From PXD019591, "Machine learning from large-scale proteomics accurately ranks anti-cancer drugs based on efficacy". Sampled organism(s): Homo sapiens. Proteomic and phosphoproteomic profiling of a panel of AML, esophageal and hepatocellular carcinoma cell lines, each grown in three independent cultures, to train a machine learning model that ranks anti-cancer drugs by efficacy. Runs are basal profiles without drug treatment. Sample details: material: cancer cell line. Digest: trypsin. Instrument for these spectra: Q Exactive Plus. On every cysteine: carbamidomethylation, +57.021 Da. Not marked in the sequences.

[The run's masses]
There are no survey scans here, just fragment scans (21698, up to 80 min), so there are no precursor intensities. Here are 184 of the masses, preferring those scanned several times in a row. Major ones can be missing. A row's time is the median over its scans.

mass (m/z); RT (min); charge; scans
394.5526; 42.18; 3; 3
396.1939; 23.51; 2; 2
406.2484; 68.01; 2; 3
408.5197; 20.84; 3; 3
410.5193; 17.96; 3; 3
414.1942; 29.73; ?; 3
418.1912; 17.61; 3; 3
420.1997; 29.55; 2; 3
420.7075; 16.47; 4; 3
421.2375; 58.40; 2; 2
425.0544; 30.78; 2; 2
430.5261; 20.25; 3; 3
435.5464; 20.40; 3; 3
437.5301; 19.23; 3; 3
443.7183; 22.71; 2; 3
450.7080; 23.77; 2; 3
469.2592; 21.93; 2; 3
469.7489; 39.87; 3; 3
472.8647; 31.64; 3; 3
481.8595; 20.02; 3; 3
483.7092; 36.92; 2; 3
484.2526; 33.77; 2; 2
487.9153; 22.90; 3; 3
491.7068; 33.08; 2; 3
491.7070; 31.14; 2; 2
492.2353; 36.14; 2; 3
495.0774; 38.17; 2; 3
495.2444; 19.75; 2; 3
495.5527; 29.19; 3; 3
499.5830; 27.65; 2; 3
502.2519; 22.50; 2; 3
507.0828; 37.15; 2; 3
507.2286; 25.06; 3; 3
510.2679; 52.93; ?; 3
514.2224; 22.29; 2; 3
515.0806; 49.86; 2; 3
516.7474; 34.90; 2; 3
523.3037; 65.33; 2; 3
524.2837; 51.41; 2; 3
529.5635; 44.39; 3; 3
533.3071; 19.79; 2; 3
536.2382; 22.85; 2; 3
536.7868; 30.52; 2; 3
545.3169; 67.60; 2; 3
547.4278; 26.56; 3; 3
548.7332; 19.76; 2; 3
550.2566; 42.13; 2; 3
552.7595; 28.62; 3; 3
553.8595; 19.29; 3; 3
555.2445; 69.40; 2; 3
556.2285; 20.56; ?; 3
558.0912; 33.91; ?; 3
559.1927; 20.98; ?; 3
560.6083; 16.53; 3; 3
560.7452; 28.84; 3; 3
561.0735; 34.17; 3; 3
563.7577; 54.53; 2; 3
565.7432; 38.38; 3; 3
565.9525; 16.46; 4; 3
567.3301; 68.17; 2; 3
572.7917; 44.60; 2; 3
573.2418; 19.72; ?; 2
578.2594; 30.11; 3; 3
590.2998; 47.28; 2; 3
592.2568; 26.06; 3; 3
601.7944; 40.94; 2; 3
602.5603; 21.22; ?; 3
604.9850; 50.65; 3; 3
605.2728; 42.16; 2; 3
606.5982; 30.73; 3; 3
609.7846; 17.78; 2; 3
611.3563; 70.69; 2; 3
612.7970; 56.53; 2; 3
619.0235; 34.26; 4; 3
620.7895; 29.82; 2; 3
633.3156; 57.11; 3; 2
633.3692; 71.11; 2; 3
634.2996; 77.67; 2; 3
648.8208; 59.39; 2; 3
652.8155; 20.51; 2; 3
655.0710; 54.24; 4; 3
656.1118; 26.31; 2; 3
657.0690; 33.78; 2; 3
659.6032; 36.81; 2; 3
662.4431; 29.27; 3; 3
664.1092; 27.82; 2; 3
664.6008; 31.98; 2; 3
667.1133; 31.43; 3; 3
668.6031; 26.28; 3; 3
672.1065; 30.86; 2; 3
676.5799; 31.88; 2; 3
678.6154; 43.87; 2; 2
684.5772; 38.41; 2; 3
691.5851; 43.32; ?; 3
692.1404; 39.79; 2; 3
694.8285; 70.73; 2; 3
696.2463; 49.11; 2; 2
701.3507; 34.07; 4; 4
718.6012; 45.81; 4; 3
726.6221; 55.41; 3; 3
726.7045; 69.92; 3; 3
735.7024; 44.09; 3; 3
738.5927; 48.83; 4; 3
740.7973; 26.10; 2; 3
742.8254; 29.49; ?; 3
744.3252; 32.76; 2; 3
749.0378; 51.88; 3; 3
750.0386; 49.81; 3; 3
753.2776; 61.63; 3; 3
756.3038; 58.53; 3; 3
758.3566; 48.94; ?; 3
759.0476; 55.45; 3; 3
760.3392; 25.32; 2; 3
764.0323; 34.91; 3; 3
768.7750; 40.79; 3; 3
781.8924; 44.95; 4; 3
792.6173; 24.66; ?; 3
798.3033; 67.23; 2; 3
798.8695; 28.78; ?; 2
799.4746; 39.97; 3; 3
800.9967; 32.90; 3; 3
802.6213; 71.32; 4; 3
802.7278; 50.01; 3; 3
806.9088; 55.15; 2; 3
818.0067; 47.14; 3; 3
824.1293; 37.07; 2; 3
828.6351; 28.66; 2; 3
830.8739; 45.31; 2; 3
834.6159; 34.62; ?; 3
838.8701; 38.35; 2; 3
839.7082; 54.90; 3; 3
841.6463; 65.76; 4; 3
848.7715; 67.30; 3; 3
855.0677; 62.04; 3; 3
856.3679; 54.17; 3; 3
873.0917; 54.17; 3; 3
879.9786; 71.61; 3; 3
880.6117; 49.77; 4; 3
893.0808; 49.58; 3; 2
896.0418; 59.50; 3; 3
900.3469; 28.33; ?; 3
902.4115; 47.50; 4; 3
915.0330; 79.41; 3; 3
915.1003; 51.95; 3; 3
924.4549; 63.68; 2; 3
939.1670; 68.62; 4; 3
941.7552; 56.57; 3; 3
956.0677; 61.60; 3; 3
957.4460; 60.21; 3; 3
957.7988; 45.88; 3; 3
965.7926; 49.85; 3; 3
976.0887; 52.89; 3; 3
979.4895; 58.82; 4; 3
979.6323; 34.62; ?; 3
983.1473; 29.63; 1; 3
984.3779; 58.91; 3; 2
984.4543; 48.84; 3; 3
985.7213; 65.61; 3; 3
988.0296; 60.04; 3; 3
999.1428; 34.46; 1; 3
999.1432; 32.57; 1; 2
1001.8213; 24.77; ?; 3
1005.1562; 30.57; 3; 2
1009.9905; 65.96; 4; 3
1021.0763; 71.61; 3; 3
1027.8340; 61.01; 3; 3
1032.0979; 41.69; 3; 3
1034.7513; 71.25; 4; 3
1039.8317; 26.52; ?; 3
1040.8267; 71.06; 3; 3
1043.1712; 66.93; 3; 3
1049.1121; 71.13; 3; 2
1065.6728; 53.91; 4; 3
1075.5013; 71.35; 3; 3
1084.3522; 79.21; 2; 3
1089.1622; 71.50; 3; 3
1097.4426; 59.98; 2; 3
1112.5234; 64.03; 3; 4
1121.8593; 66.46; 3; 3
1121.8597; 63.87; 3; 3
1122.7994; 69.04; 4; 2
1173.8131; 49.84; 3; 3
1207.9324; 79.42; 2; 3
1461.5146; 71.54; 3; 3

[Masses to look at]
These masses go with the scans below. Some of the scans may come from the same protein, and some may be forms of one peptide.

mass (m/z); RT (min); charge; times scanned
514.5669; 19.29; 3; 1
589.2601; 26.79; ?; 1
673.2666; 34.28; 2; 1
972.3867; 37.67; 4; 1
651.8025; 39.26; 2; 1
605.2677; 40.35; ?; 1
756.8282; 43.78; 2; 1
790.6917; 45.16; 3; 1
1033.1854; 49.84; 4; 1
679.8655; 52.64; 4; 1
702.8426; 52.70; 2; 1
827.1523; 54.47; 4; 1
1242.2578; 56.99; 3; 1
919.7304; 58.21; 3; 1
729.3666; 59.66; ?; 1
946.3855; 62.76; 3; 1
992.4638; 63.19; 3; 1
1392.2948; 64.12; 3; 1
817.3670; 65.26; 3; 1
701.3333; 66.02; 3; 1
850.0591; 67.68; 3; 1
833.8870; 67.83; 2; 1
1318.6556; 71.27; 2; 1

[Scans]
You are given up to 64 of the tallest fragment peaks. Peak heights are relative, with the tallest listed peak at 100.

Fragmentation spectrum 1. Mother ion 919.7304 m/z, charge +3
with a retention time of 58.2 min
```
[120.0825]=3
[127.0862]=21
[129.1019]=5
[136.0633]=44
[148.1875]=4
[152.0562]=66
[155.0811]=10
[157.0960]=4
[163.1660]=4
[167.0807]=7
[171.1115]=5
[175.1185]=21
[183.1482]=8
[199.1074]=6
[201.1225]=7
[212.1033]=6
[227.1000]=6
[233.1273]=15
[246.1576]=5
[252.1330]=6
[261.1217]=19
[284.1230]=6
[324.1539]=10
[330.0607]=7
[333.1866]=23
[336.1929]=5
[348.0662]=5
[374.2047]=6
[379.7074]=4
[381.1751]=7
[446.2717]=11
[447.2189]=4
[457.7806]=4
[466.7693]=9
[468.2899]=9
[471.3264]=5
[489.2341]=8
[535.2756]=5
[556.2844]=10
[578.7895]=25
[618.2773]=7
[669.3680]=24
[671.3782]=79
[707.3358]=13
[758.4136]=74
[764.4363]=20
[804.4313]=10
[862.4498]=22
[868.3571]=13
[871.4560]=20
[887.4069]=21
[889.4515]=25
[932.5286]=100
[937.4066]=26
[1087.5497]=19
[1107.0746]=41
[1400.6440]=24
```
First choice: GPPEGSETMPYIDES[Phospho]PTMSPQLSAR (0.98)
Protein: Active breakpoint cluster region-related protein (ABR, Q12979)
Annotation: 127.0862 = a2; 155.0811 = b2; 171.1115 = internal PT-CO; 175.1185 = y1; 199.1074 = internal PT; 201.1225 = internal LS; 227.1000 = internal PE; 233.1273 = internal PY-CO; 246.1576 = y2; 252.1330 = b3; 261.1217 = internal PY; 284.1230 = internal PEG; 324.1539 = internal PPE; 333.1866 = y3; 336.1929 = y6++; 374.2047 = internal PYI; 379.7074 = y7++; 381.1751 = b4; 446.2717 = y4; 489.2341 = internal PYID; 535.2756 = y10-H2O++; 578.7895 = y11-H3PO4++; 618.2773 = internal PYIDE; 671.3782 = y6; 758.4136 = y7; 868.3571 = b9-H2O; 889.4515 = y8; 1087.5497 = y10; 1400.6440 = y13-H3PO4

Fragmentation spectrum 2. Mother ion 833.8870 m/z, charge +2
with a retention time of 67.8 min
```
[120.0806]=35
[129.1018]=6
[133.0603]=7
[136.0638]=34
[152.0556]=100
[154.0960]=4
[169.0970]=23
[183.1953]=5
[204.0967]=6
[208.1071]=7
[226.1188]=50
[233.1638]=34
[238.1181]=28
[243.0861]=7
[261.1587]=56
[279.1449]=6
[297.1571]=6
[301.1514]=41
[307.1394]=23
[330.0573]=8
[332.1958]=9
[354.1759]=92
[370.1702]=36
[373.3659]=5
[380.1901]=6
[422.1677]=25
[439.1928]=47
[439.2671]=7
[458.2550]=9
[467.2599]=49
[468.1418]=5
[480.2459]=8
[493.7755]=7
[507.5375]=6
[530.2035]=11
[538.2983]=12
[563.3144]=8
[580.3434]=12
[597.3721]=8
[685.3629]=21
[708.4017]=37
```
First choice: LFAPQQILQCS[Phospho]PAN (0.99)
Protein: Thymidine kinase, cytosolic (TK1, P04183)
Annotation: 120.0806 = imm(F); 133.0603 = y1; 204.0967 = y2; 233.1638 = a2; 261.1587 = b2; 297.1571 = internal APQ; 301.1514 = y3; 332.1958 = b3; 354.1759 = internal PQQ; 370.1702 = y4-H3PO4; 467.2599 = internal PQQI; 468.1418 = y4; 530.2035 = y5-H3PO4; 580.3434 = internal PQQIL; 685.3629 = b6; 708.4017 = internal PQQILQ

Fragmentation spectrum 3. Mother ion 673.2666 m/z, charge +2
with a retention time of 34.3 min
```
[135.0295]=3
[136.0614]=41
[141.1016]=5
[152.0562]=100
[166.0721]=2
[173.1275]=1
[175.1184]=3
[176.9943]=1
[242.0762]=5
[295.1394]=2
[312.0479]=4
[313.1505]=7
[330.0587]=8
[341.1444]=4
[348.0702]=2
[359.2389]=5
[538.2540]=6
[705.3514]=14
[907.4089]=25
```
First choice: GDS[Phospho]VSDSGSDALR (0.98)
Protein: Programmed cell death protein 4 (PDCD4, Q53EL6)
Annotation: 175.1184 = y1; 242.0762 = b3-H3PO4; 341.1444 = b4-H3PO4; 359.2389 = y3; 538.2540 = y11-H3PO4++; 705.3514 = y7; 907.4089 = y9

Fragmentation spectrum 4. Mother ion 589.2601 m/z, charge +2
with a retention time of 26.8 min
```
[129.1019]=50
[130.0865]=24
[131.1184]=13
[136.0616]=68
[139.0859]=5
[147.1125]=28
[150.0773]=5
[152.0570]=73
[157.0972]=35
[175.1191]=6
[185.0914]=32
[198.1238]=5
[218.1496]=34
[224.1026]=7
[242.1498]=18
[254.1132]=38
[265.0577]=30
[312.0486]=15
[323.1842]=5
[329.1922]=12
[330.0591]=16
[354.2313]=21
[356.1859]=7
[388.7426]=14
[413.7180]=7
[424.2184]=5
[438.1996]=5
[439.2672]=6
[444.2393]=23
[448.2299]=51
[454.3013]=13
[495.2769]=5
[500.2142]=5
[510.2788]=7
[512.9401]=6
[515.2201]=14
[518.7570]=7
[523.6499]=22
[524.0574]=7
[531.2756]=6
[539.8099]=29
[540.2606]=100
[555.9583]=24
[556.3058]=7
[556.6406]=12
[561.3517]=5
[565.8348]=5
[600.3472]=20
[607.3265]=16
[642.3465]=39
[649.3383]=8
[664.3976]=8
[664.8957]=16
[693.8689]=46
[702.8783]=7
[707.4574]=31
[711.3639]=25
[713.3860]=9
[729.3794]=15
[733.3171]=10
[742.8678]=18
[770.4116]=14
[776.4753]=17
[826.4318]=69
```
First choice: SPS[Phospho]PSPTPEAK (0.98)
Protein: SWI/SNF complex subunit SMARCC2 (SMARCC2, Q8TAQ2)
Annotation: 129.1019 = y1-H2O; 130.0865 = y1-NH3; 147.1125 = y1; 157.0972 = a2; 185.0914 = b2; 218.1496 = y2; 254.1132 = b3-H3PO4; 356.1859 = y7-H2O++; 413.7180 = y8++; 438.1996 = b5-H3PO4; 444.2393 = y4; 448.2299 = y9-H3PO4++; 642.3465 = y6; 711.3639 = y7-H2O; 729.3794 = y7; 826.4318 = y8

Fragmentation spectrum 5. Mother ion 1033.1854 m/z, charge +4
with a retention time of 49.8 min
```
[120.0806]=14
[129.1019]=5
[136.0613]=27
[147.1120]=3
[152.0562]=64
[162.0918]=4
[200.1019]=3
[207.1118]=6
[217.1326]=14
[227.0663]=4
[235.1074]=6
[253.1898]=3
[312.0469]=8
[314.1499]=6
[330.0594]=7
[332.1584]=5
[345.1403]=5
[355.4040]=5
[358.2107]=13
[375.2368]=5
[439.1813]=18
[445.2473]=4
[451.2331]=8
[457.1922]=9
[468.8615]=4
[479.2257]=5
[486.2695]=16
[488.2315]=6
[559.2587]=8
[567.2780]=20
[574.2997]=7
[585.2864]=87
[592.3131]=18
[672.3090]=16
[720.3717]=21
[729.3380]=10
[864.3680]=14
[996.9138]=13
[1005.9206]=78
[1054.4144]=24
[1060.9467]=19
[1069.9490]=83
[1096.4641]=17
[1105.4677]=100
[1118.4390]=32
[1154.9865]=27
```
First choice: FSPFLQTAEDNTQDEVAGAPADHHGPS[Phospho]DEEQGSPPEDK (0.85); else none of these (0.15)
Protein: Ras-responsive element-binding protein 1 (RREB1, Q92766)
Annotation: 120.0806 = imm(F); 129.1019 = y1-H2O; 147.1120 = y1; 200.1019 = internal AGA; 207.1118 = a2; 235.1074 = b2; 314.1499 = b3-H2O; 332.1584 = b3; 345.1403 = internal TQD; 358.2107 = internal PFL; 439.1813 = internal PPED; 451.2331 = a4; 479.2257 = b4; 486.2695 = internal PFLQ; 488.2315 = y4; 567.2780 = y5-H2O; 574.2997 = b5-H2O; 585.2864 = y5; 592.3131 = b5; 672.3090 = y6; 720.3717 = b6; 729.3380 = y7; 864.3680 = y16-H3PO4++; 1005.9206 = y19-H3PO4++; 1069.9490 = y21-H3PO4++; 1105.4677 = y22-H3PO4++; 1154.9865 = y23-H3PO4++

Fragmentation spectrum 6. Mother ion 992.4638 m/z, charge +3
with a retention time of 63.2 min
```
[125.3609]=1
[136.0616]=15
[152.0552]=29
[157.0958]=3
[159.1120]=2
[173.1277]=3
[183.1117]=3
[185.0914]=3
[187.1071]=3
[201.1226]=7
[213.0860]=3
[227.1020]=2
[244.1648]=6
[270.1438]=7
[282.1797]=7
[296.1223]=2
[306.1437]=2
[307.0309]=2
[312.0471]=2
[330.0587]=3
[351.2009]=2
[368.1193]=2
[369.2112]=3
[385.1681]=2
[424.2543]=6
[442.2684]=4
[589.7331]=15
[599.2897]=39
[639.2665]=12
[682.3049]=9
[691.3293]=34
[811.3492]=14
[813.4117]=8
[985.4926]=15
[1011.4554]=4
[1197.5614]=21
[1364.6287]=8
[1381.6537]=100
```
First choice: SLS[Phospho]PEDAESLSVLSVPSPDTANQEPTPK (0.85); else S[Phospho]LSPEDAESLSVLSVPSPDTANQEPTPK (0.05)
The site of the modification is ambiguous.
Protein: Microtubule-associated protein 1A (MAP1A, P78559)
Annotation for the leading candidate: 157.0958 = internal PS-CO; 159.1120 = internal SV-CO; 173.1277 = a2; 183.1117 = b2-H2O; 185.0914 = internal PS; 187.1071 = internal SV; 201.1226 = b2; 213.0860 = internal PD; 227.1020 = internal PE; 244.1648 = y2; 270.1438 = b3-H3PO4; 368.1193 = b3; 385.1681 = internal PDTA; 424.2543 = y4-H2O; 442.2684 = y4; 599.2897 = y11++; 682.3049 = b7-H3PO4; 691.3293 = y13++; 811.3492 = b8-H3PO4; 813.4117 = y7; 985.4926 = y9; 1011.4554 = b10-H3PO4; 1197.5614 = y11; 1364.6287 = y13-NH3; 1381.6537 = y13

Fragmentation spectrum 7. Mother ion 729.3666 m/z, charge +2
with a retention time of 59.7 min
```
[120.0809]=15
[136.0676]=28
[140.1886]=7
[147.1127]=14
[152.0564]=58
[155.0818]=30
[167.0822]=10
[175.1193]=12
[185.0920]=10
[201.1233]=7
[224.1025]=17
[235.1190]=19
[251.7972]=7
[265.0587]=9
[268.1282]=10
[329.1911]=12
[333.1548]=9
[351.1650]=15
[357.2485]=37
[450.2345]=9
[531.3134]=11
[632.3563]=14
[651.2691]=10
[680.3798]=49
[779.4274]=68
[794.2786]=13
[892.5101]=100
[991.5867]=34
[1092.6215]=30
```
First choice: S[Phospho]PTTVLFTSSPIK (0.98)
Protein: DNA-binding protein RFX7 (RFX7, Q2KHR2)
Annotation: 120.0809 = imm(F); 147.1127 = y1; 167.0822 = b2-H3PO4; 185.0920 = internal SP; 201.1233 = internal TV; 265.0587 = b2; 268.1282 = b3-H3PO4; 357.2485 = y3; 531.3134 = y5; 632.3563 = y6; 680.3798 = precursor-H3PO4++; 779.4274 = y7; 892.5101 = y8; 991.5867 = y9; 1092.6215 = y10

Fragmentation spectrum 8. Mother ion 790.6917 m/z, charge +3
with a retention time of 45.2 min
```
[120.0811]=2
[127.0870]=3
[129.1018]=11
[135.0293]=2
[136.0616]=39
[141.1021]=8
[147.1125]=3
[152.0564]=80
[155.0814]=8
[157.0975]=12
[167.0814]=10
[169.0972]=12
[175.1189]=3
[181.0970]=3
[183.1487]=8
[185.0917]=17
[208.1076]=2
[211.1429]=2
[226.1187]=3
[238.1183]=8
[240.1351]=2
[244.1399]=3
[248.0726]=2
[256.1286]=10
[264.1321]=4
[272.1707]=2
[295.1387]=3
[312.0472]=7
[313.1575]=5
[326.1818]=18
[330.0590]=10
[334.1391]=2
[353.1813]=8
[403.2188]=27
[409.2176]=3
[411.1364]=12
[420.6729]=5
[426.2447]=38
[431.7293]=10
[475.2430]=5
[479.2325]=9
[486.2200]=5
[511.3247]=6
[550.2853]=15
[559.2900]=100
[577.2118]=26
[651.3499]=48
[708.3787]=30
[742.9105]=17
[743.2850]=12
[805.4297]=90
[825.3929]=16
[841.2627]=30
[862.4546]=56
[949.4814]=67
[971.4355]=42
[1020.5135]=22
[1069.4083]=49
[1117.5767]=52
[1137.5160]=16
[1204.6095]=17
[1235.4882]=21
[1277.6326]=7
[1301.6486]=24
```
First choice: SRS[Phospho]PS[Phospho]PSPLPSPASGPGPGAPGPR (0.90)
Protein: SH3 and multiple ankyrin repeat domains protein 3 (SHANK3, Q9BYB0)
Annotation: 127.0870 = internal GP-CO; 141.1021 = internal PA-CO; 155.0814 = internal GP; 157.0975 = internal PS-CO; 167.0814 = internal PS-H2O; 169.0972 = internal PA; 175.1189 = y1; 183.1487 = internal PL-CO; 185.0917 = internal PS; 211.1429 = internal PL; 226.1187 = internal PGA; 238.1183 = internal SPA-H2O; 244.1399 = b2; 256.1286 = internal SPA; 272.1707 = y2; 313.1575 = b3-H3PO4; 326.1818 = y7++; 353.1813 = internal PSPA; 403.2188 = y9++; 409.2176 = y4-NH3; 411.1364 = b3; 426.2447 = y4; 431.7293 = y10++; 475.2430 = y11++; 486.2200 = b9-H3PO4++; 550.2853 = y13-H2O++; 559.2900 = y13++; 577.2118 = b5-H3PO4; 651.3499 = y7; 708.3787 = y8; 805.4297 = y9; 841.2627 = b7-H2O; 862.4546 = y10; 949.4814 = y11; 971.4355 = b9-H3PO4; 1020.5135 = y12; 1069.4083 = b9; 1117.5767 = y13; 1204.6095 = y14; 1235.4882 = b11-H2O; 1301.6486 = y15

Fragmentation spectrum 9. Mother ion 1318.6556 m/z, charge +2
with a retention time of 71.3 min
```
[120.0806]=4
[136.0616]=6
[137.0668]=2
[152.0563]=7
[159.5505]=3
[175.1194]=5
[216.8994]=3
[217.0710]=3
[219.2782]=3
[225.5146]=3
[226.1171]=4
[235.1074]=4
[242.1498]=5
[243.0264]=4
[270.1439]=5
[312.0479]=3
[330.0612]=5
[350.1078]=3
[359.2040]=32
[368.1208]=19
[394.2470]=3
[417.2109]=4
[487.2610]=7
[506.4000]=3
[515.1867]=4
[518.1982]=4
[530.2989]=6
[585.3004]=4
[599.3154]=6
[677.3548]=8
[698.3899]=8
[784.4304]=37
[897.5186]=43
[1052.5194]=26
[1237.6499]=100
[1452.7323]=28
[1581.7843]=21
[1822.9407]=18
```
First choice: S[Phospho]TVFLSVGAIEGSAPGADLPSLQPSR (0.75); else ST[Phospho]VFLSVGAIEGSAPGADLPSLQPSR (0.15)
The site of the modification is ambiguous.
Protein: SH3 and multiple ankyrin repeat domains protein 3 (SHANK3, Q9BYB0)
Annotation for the leading candidate: 120.0806 = imm(F); 175.1194 = y1; 226.1171 = internal QP; 242.1498 = internal LQ; 270.1439 = b3-H3PO4; 350.1078 = b3-H2O; 359.2040 = y3; 368.1208 = b3; 417.2109 = b4-H3PO4; 487.2610 = y4; 515.1867 = b4; 530.2989 = b5-H3PO4; 784.4304 = y7; 897.5186 = y8; 1237.6499 = y12; 1452.7323 = y15; 1581.7843 = y16; 1822.9407 = y19

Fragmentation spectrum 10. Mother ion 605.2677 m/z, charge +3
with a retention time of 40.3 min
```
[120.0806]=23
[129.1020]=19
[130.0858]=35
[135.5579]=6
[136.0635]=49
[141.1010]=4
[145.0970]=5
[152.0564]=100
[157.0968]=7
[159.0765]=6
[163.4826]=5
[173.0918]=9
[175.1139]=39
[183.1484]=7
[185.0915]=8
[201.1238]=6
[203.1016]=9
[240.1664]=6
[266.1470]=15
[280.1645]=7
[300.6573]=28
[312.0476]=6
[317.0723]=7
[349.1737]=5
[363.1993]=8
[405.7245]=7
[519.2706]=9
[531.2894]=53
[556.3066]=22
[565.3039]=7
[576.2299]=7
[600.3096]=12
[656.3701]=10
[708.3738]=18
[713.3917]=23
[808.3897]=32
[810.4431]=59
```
First choice: TTSQAHS[Phospho]LPLS[Phospho]PASTR (0.40); else TTS[Phospho]QAHSLPLS[Phospho]PASTR (0.30); else TT[Phospho]SQAHSLPLS[Phospho]PASTR (0.10); else T[Phospho]TSQAHSLPLS[Phospho]PASTR (0.10)
The site of the modification is ambiguous.
Protein: Nuclear factor NF-kappa-B p105 subunit (NFKB1, P19838)
Annotation for the leading candidate: 185.0915 = b2-H2O; 203.1016 = b2; 266.1470 = y5++; 300.6573 = y6-H3PO4++; 363.1993 = y3; 405.7245 = y8-H3PO4++; 531.2894 = y5; 600.3096 = y6-H3PO4; 713.3917 = y7-H3PO4; 808.3897 = b8-H3PO4; 810.4431 = y8-H3PO4

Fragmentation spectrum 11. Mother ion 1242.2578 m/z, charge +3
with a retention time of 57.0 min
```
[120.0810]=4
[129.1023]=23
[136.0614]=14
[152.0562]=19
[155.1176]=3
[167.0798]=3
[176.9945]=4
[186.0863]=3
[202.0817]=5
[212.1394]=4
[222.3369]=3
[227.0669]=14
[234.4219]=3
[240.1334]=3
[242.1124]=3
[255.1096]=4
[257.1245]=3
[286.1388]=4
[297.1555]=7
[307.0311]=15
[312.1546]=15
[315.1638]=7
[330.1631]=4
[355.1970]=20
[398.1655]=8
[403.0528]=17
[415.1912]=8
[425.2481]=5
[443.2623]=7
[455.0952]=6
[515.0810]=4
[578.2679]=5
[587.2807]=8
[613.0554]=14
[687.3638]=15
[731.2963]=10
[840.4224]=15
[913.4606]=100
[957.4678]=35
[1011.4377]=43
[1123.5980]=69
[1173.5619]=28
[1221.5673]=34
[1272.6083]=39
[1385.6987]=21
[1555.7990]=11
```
First choice: VGGTKPAGGDFGEVLNSAANASATTTEPLPEKTQES[Phospho]L (0.60); else VGGTKPAGGDFGEVLNSAANASATTTEPLPEKT[Phospho]QESL (0.30)
The site of the modification is ambiguous.
Protein: Tumor protein D52 (TPD52, P55327)
Annotation for the leading candidate: 120.0810 = imm(F); 129.1023 = a2; 186.0863 = internal AN; 202.0817 = internal NS; 257.1245 = internal AAN; 286.1388 = internal GEV; 297.1555 = b4-H2O; 315.1638 = b4; 330.1631 = y3-H3PO4; 355.1970 = internal PEK; 398.1655 = internal PAGGD; 425.2481 = b5-H2O; 443.2623 = b5; 578.2679 = b13-H2O++; 587.2807 = b13++; 687.3638 = y6-H3PO4; 840.4224 = b10; 913.4606 = y8-H3PO4; 957.4678 = b21++; 1011.4377 = y8; 1123.5980 = y10-H3PO4; 1173.5619 = b13; 1221.5673 = y10; 1272.6083 = b14; 1385.6987 = b15; 1555.7990 = y14-H3PO4

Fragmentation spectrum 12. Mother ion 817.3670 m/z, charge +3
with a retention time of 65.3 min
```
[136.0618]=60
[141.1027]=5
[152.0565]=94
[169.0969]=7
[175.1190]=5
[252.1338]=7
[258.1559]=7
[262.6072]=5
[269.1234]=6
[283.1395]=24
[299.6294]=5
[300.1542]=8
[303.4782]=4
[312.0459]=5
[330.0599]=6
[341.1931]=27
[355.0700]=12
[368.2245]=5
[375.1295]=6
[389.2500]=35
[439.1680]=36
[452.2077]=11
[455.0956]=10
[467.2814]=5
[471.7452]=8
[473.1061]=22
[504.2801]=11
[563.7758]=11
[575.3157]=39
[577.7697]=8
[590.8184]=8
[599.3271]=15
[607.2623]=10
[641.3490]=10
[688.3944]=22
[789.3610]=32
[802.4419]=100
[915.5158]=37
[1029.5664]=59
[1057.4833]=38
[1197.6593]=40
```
First choice: TRT[Phospho]PAS[Phospho]INAT[Phospho]PANINLADLTR (0.90)
Protein: Transcription elongation factor SPT6 (SUPT6H, Q7KZ85)
Annotation: 141.1027 = internal PA-CO; 169.0969 = internal PA; 175.1190 = y1; 258.1559 = b2; 283.1395 = internal PAN; 300.1542 = internal LAD; 341.1931 = b3-H3PO4; 389.2500 = y3; 439.1680 = b3; 452.2077 = b8-H3PO4++; 504.2801 = y4; 575.3157 = y5; 590.8184 = y11-NH3++; 599.3271 = y11++; 607.2623 = b5; 688.3944 = y6; 789.3610 = b7-H3PO4; 802.4419 = y7; 915.5158 = y8; 1029.5664 = y9; 1197.6593 = y11

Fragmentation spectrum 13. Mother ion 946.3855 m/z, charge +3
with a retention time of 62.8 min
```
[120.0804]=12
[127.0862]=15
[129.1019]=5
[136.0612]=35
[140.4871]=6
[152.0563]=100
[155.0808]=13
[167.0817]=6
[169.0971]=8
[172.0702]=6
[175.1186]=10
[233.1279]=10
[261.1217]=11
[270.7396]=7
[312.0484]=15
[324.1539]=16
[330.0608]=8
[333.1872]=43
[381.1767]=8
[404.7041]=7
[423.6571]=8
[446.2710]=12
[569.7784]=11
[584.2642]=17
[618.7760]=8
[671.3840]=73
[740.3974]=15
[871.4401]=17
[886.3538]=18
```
Relative to scan 1, this peptide measures about 79.97 Da heavier. Recurring here: scan 1's b2, b4, y1, y3, y4 and y6.
First choice: GPPEGSETMPYIDES[Phospho]PTMS[Phospho]PQLSAR (0.80); else GPPEGSETMPY[Phospho]IDESPTMS[Phospho]PQLSAR (0.05); else none of these (0.15)
The site of the modification is ambiguous.
Protein: Active breakpoint cluster region-related protein (ABR, Q12979)
Annotation for the leading candidate: 127.0862 = a2; 155.0808 = b2; 175.1186 = y1; 233.1279 = internal PY-CO; 261.1217 = internal PY; 324.1539 = internal PPE; 333.1872 = y3; 381.1767 = b4; 446.2710 = y4; 584.2642 = y10++; 618.7760 = y11-H3PO4++; 671.3840 = y6; 740.3974 = y7-H3PO4; 871.4401 = y8-H3PO4; 886.3538 = b9

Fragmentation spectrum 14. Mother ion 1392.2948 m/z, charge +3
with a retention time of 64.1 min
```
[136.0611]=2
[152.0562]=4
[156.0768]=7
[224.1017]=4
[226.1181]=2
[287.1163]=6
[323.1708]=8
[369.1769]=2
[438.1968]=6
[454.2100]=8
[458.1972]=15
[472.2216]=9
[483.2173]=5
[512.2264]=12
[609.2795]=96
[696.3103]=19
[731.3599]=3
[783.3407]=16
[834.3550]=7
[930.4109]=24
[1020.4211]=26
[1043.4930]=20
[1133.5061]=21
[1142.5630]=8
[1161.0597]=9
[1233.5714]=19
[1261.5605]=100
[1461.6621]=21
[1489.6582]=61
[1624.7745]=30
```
First choice: unassigned

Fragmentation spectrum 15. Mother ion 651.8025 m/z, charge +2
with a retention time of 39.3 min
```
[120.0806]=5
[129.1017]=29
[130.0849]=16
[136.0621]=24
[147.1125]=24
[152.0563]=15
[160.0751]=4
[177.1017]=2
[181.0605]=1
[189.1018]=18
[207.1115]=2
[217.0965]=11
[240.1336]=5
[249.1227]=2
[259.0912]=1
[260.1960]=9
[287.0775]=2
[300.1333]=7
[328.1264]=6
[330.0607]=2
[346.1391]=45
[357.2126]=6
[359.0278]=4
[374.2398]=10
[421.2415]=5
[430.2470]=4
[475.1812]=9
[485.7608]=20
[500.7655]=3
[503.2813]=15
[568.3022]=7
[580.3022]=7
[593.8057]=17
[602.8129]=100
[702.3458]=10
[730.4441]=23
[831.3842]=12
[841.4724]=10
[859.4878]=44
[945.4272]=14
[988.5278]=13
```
First choice: S[Phospho]FEEKVENLK (0.99)
Protein: Tumor protein D52 (TPD52, P55327)
Annotation: 120.0806 = imm(F); 129.1017 = y1-H2O; 130.0849 = y1-NH3; 147.1125 = y1; 217.0965 = b2-H3PO4; 259.0912 = internal EE; 260.1960 = y2; 287.0775 = a2; 346.1391 = b3-H3PO4; 357.2126 = y3-NH3; 374.2398 = y3; 421.2415 = y7-H2O++; 430.2470 = y7++; 475.1812 = b4-H3PO4; 485.7608 = y8-H2O++; 503.2813 = y4; 568.3022 = y9++; 602.8129 = precursor-H3PO4++; 702.3458 = b6-H3PO4; 730.4441 = y6; 831.3842 = b7-H3PO4; 841.4724 = y7-H2O; 859.4878 = y7; 945.4272 = b8-H3PO4; 988.5278 = y8

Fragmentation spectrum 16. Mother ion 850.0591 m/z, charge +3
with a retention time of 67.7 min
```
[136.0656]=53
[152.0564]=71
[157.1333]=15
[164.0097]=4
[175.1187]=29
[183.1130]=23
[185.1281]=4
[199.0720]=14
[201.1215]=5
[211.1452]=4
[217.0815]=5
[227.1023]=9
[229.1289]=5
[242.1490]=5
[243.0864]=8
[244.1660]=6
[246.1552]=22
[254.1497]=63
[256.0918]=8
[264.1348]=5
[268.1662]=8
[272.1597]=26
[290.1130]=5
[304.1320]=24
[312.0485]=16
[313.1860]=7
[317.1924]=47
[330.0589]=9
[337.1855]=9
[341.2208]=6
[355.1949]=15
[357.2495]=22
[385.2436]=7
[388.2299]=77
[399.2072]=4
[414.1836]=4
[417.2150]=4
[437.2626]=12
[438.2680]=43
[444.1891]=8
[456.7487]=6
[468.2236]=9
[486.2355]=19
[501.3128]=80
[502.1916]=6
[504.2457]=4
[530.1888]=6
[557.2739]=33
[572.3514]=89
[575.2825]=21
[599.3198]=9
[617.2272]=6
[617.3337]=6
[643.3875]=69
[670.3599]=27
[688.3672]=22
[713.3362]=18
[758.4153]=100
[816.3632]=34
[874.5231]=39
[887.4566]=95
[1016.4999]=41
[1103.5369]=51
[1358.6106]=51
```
First choice: LSAITMALQYGS[Phospho]ESEEDAALAAAR (0.95)
Protein: Protein polybromo-1 (PBRM1, Q86U86)
Annotation: 157.1333 = internal AI-CO; 175.1187 = y1; 183.1130 = b2-H2O; 185.1281 = internal AI; 199.0720 = internal ES-H2O; 201.1215 = b2; 217.0815 = internal ES; 229.1289 = y2-NH3; 242.1490 = internal LQ; 244.1660 = a3; 246.1552 = y2; 254.1497 = b3-H2O; 272.1597 = b3; 304.1320 = internal TMA; 313.1860 = internal ALQ; 317.1924 = y3; 357.2495 = a4; 385.2436 = b4; 388.2299 = y4; 417.2150 = internal AITM; 501.3128 = y5; 572.3514 = y6; 599.3198 = b6-H2O; 617.3337 = b6; 643.3875 = y7; 670.3599 = b7-H2O; 688.3672 = b7; 758.4153 = y8; 887.4566 = y9; 1016.4999 = y10; 1103.5369 = y11; 1358.6106 = y14-H3PO4

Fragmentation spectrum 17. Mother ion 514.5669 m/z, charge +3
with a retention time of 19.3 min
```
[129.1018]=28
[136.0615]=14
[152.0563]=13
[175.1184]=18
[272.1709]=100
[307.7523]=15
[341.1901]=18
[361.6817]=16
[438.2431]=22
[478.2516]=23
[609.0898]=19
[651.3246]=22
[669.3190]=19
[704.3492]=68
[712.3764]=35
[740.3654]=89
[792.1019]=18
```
First choice: SPRPGSSAPEHS[Phospho]PR (0.99)
Protein: Serine/threonine-protein kinase ULK1 (ULK1, O75385)
Annotation: 175.1184 = y1; 272.1709 = y2; 341.1901 = b3; 361.6817 = b8-H2O++; 438.2431 = b4; 478.2516 = y4-H3PO4; 651.3246 = b7-H2O; 669.3190 = b7; 704.3492 = y6-H3PO4; 740.3654 = b8

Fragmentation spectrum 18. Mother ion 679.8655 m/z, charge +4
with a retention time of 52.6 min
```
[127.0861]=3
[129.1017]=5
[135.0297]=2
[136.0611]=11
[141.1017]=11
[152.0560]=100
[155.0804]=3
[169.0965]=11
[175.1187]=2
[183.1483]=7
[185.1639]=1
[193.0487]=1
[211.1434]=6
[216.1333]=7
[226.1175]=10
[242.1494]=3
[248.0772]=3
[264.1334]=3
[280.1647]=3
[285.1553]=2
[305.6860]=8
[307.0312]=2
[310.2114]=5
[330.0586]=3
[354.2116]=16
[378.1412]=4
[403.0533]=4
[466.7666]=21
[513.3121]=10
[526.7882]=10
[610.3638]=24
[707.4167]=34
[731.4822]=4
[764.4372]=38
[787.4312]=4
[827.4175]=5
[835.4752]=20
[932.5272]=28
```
First choice: SKS[Phospho]PPKVPIVIQDDSLPAGPPPQIR (0.75); else SKSPPKVPIVIQDDS[Phospho]LPAGPPPQIR (0.10); else none of these (0.15)
The site of the modification is ambiguous.
Protein: SUZ RNA-binding domain-containing (SZRD1, Q7Z422)
Annotation for the leading candidate: 127.0861 = internal GP-CO; 141.1017 = internal PA-CO; 155.0804 = internal GP; 169.0965 = internal PA; 175.1187 = y1; 183.1483 = internal PI-CO; 211.1434 = internal PI; 216.1333 = b2; 226.1175 = internal PQ; 242.1494 = internal IQ; 285.1553 = b3-H3PO4; 305.6860 = y5++; 310.2114 = internal VPI; 354.2116 = y6++; 466.7666 = y9++; 513.3121 = y4; 610.3638 = y5; 707.4167 = y6; 764.4372 = y7; 787.4312 = b15-H3PO4++; 827.4175 = b15-H2O++; 835.4752 = y8; 932.5272 = y9

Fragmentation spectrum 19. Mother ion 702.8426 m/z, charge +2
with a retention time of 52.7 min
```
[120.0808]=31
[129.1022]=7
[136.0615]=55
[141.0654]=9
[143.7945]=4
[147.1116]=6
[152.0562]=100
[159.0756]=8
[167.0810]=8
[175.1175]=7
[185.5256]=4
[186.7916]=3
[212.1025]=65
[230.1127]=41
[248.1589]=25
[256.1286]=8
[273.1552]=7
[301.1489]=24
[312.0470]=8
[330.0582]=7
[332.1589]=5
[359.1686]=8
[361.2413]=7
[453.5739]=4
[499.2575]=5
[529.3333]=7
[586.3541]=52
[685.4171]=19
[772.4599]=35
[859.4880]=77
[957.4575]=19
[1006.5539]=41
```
First choice: ASAAFSSVGS[Phospho]VITK (0.99)
Protein: Tumor protein D52 (TPD52, P55327)
Annotation: 120.0808 = imm(F); 129.1022 = y1-H2O; 141.0654 = b2-H2O; 147.1116 = y1; 159.0756 = b2; 212.1025 = b3-H2O; 230.1127 = b3; 248.1589 = y2; 273.1552 = a4; 301.1489 = b4; 361.2413 = y3; 529.3333 = y5-H3PO4; 586.3541 = y6-H3PO4; 685.4171 = y7-H3PO4; 772.4599 = y8-H3PO4; 859.4880 = y9-H3PO4; 957.4575 = y9; 1006.5539 = y10-H3PO4

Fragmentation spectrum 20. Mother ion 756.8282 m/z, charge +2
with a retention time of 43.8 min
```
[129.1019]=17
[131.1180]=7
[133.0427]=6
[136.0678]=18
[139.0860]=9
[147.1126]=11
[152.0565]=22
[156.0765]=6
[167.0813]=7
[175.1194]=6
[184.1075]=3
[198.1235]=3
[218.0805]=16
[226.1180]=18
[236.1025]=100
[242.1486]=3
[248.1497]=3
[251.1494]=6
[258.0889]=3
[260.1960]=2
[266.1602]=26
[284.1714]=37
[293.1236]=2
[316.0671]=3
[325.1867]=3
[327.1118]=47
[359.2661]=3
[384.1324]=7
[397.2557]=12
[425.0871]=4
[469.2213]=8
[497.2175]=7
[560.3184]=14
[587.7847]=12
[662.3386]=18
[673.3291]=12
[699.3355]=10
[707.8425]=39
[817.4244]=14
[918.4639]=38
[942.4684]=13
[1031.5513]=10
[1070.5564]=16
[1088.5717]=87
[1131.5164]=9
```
First choice: S[Phospho]PCGLTEQYLHK (0.99)
Protein: Microtubule-associated protein 1A (MAP1A, P78559)
Annotation: 129.1019 = y1-H2O; 133.0427 = imm(C(cam)); 147.1126 = y1; 167.0813 = b2-H3PO4; 251.1494 = internal LH; 258.0889 = internal PC; 266.1602 = y2-H2O; 284.1714 = y2; 327.1118 = b3-H3PO4; 384.1324 = b4-H3PO4; 397.2557 = y3; 425.0871 = b3; 497.2175 = b5-H3PO4; 560.3184 = y4; 673.3291 = y11++; 707.8425 = precursor-H3PO4++; 817.4244 = y6; 918.4639 = y7; 1031.5513 = y8; 1070.5564 = y9-H2O; 1088.5717 = y9; 1131.5164 = b10-H3PO4

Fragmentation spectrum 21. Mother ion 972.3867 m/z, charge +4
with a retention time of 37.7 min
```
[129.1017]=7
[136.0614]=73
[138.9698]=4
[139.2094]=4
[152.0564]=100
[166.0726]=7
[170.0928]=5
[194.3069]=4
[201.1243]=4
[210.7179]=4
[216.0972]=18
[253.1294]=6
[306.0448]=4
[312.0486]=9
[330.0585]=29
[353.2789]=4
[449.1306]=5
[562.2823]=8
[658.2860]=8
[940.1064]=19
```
First choice: GGTMTDLDEQEDESMETTGKDEDENS[Phospho]TGNKGEQTK (0.15); else GGTMTDLDEQEDES[Phospho]METTGKDEDENSTGNKGEQTK (0.10); else GGTMT[Phospho]DLDEQEDESMETTGKDEDENSTGNKGEQTK (0.10); else GGTMTDLDEQEDESMETTGKDEDENST[Phospho]GNKGEQTK (0.05); else none of these (0.60)
The site of the modification is ambiguous.
Protein: SWI/SNF complex subunit SMARCC2 (SMARCC2, Q8TAQ2), if the peptide is right
Annotation for the leading candidate: 129.1017 = y1-H2O; 216.0972 = b3; 562.2823 = y5; 658.2860 = b7-H2O

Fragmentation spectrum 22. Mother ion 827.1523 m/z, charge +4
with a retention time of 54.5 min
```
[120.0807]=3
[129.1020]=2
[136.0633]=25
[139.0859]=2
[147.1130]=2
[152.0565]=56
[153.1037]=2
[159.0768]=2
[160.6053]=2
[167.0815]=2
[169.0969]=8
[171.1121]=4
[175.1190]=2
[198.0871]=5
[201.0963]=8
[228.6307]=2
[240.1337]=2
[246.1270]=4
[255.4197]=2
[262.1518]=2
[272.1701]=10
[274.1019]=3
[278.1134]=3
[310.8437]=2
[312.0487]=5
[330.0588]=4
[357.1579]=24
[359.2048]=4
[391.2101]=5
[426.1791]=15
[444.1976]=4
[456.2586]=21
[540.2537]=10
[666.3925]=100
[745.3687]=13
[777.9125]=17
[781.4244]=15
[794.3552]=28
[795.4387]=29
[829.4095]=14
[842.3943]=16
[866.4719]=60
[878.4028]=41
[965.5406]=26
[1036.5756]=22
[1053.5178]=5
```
First choice: LGGAEEERPGT[Phospho]PELAPAPMQSAAVAEPLPSPR (0.90)
Protein: SH3 and multiple ankyrin repeat domains protein 3 (SHANK3, Q9BYB0)
Annotation: 153.1037 = b2-H2O; 159.0768 = internal SA; 169.0969 = internal AP; 171.1121 = b2; 175.1190 = y1; 228.6307 = y4++; 240.1337 = internal APA; 272.1701 = y2; 357.1579 = internal PMQ; 359.2048 = y3; 456.2586 = y4; 540.2537 = b11-H3PO4++; 666.3925 = y6; 745.3687 = b15-H3PO4++; 794.3552 = b15++; 795.4387 = y7; 829.4095 = b17-H3PO4++; 842.3943 = b8; 866.4719 = y8; 878.4028 = b17++; 965.5406 = y9; 1036.5756 = y10

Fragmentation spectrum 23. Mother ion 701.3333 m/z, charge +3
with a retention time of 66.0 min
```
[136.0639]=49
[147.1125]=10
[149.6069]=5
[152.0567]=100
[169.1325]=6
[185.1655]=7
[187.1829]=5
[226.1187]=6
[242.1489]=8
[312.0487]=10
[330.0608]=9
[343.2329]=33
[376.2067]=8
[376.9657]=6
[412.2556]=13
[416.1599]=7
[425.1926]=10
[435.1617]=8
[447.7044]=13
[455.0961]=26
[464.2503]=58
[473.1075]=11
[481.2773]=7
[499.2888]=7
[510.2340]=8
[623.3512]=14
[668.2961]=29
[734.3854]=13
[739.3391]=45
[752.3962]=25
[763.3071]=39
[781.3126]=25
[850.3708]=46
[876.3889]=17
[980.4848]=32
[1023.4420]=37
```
First choice: QMGYTEAIEVIQAASS[Phospho]PVK (0.98)
Protein: Nuclear factor NF-kappa-B p105 subunit (NFKB1, P19838)
Annotation: 147.1125 = y1; 242.1489 = internal IQ; 343.2329 = y3; 412.2556 = y4-H3PO4; 425.1926 = y8-H2O++; 499.2888 = y5-H3PO4; 510.2340 = y4; 668.2961 = y6; 739.3391 = y7; 763.3071 = b7-H2O; 781.3126 = b7; 850.3708 = y8-NH3; 876.3889 = b8-H2O; 980.4848 = y9; 1023.4420 = b9

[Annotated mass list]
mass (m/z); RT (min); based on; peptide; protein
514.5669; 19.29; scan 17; SPRPGSSAPEHS[Phospho]PR; ULK1
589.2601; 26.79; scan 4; SPS[Phospho]PSPTPEAK; SMARCC2
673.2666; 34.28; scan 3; GDS[Phospho]VSDSGSDALR; PDCD4
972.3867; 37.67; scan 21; GGTMTDLDEQEDESMETTGKDEDENS[Phospho]TGNKGEQTK (only a guess); SMARCC2, if the peptide is right
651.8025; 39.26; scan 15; S[Phospho]FEEKVENLK; TPD52
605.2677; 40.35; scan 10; TTSQAHS[Phospho]LPLS[Phospho]PASTR (site uncertain); NFKB1
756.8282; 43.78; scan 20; S[Phospho]PCGLTEQYLHK; MAP1A
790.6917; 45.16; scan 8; SRS[Phospho]PS[Phospho]PSPLPSPASGPGPGAPGPR; SHANK3
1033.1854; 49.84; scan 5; FSPFLQTAEDNTQDEVAGAPADHHGPS[Phospho]DEEQGSPPEDK; RREB1
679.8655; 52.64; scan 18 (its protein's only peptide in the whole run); SKS[Phospho]PPKVPIVIQDDSLPAGPPPQIR (site uncertain); SZRD1 (rests on one peptide)
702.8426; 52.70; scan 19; ASAAFSSVGS[Phospho]VITK; TPD52
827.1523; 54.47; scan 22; LGGAEEERPGT[Phospho]PELAPAPMQSAAVAEPLPSPR; SHANK3
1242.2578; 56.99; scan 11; VGGTKPAGGDFGEVLNSAANASATTTEPLPEKTQES[Phospho]L (site uncertain); TPD52
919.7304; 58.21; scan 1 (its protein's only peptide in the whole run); GPPEGSETMPYIDES[Phospho]PTMSPQLSAR; ABR (rests on one peptide)
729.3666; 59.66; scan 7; S[Phospho]PTTVLFTSSPIK; RFX7
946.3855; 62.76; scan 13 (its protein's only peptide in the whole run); GPPEGSETMPYIDES[Phospho]PTMS[Phospho]PQLSAR (site uncertain); ABR (rests on one peptide)
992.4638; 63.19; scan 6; SLS[Phospho]PEDAESLSVLSVPSPDTANQEPTPK (site uncertain); MAP1A
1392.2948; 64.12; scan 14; not assigned; -
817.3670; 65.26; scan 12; TRT[Phospho]PAS[Phospho]INAT[Phospho]PANINLADLTR; SUPT6H
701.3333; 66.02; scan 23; QMGYTEAIEVIQAASS[Phospho]PVK; NFKB1
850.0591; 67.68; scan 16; LSAITMALQYGS[Phospho]ESEEDAALAAAR; PBRM1
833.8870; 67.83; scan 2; LFAPQQILQCS[Phospho]PAN; TK1
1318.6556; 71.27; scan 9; S[Phospho]TVFLSVGAIEGSAPGADLPSLQPSR (site uncertain); SHANK3

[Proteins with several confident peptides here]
- Scans 6 and 20: 2 peptides of Microtubule-associated protein 1A (MAP1A, P78559). These scans cover residues 1144-1183 of its 2803 residues.
- Scans 8, 9 and 22: 3 peptides of SH3 and multiple ankyrin repeat domains protein 3 (SHANK3, Q9BYB0). These scans cover residues 1101-1126, 1299-1330 and 1709-1732 of its 1806 residues.
- Scans 10 and 23: 2 peptides of Nuclear factor NF-kappa-B p105 subunit (NFKB1, P19838). These scans cover residues 878-912 of its 968 residues.
- Scans 11, 15 and 19: 3 peptides of Tumor protein D52 (TPD52, P55327). These scans cover residues 150-163, 176-185 and 188-224 of its 224 residues.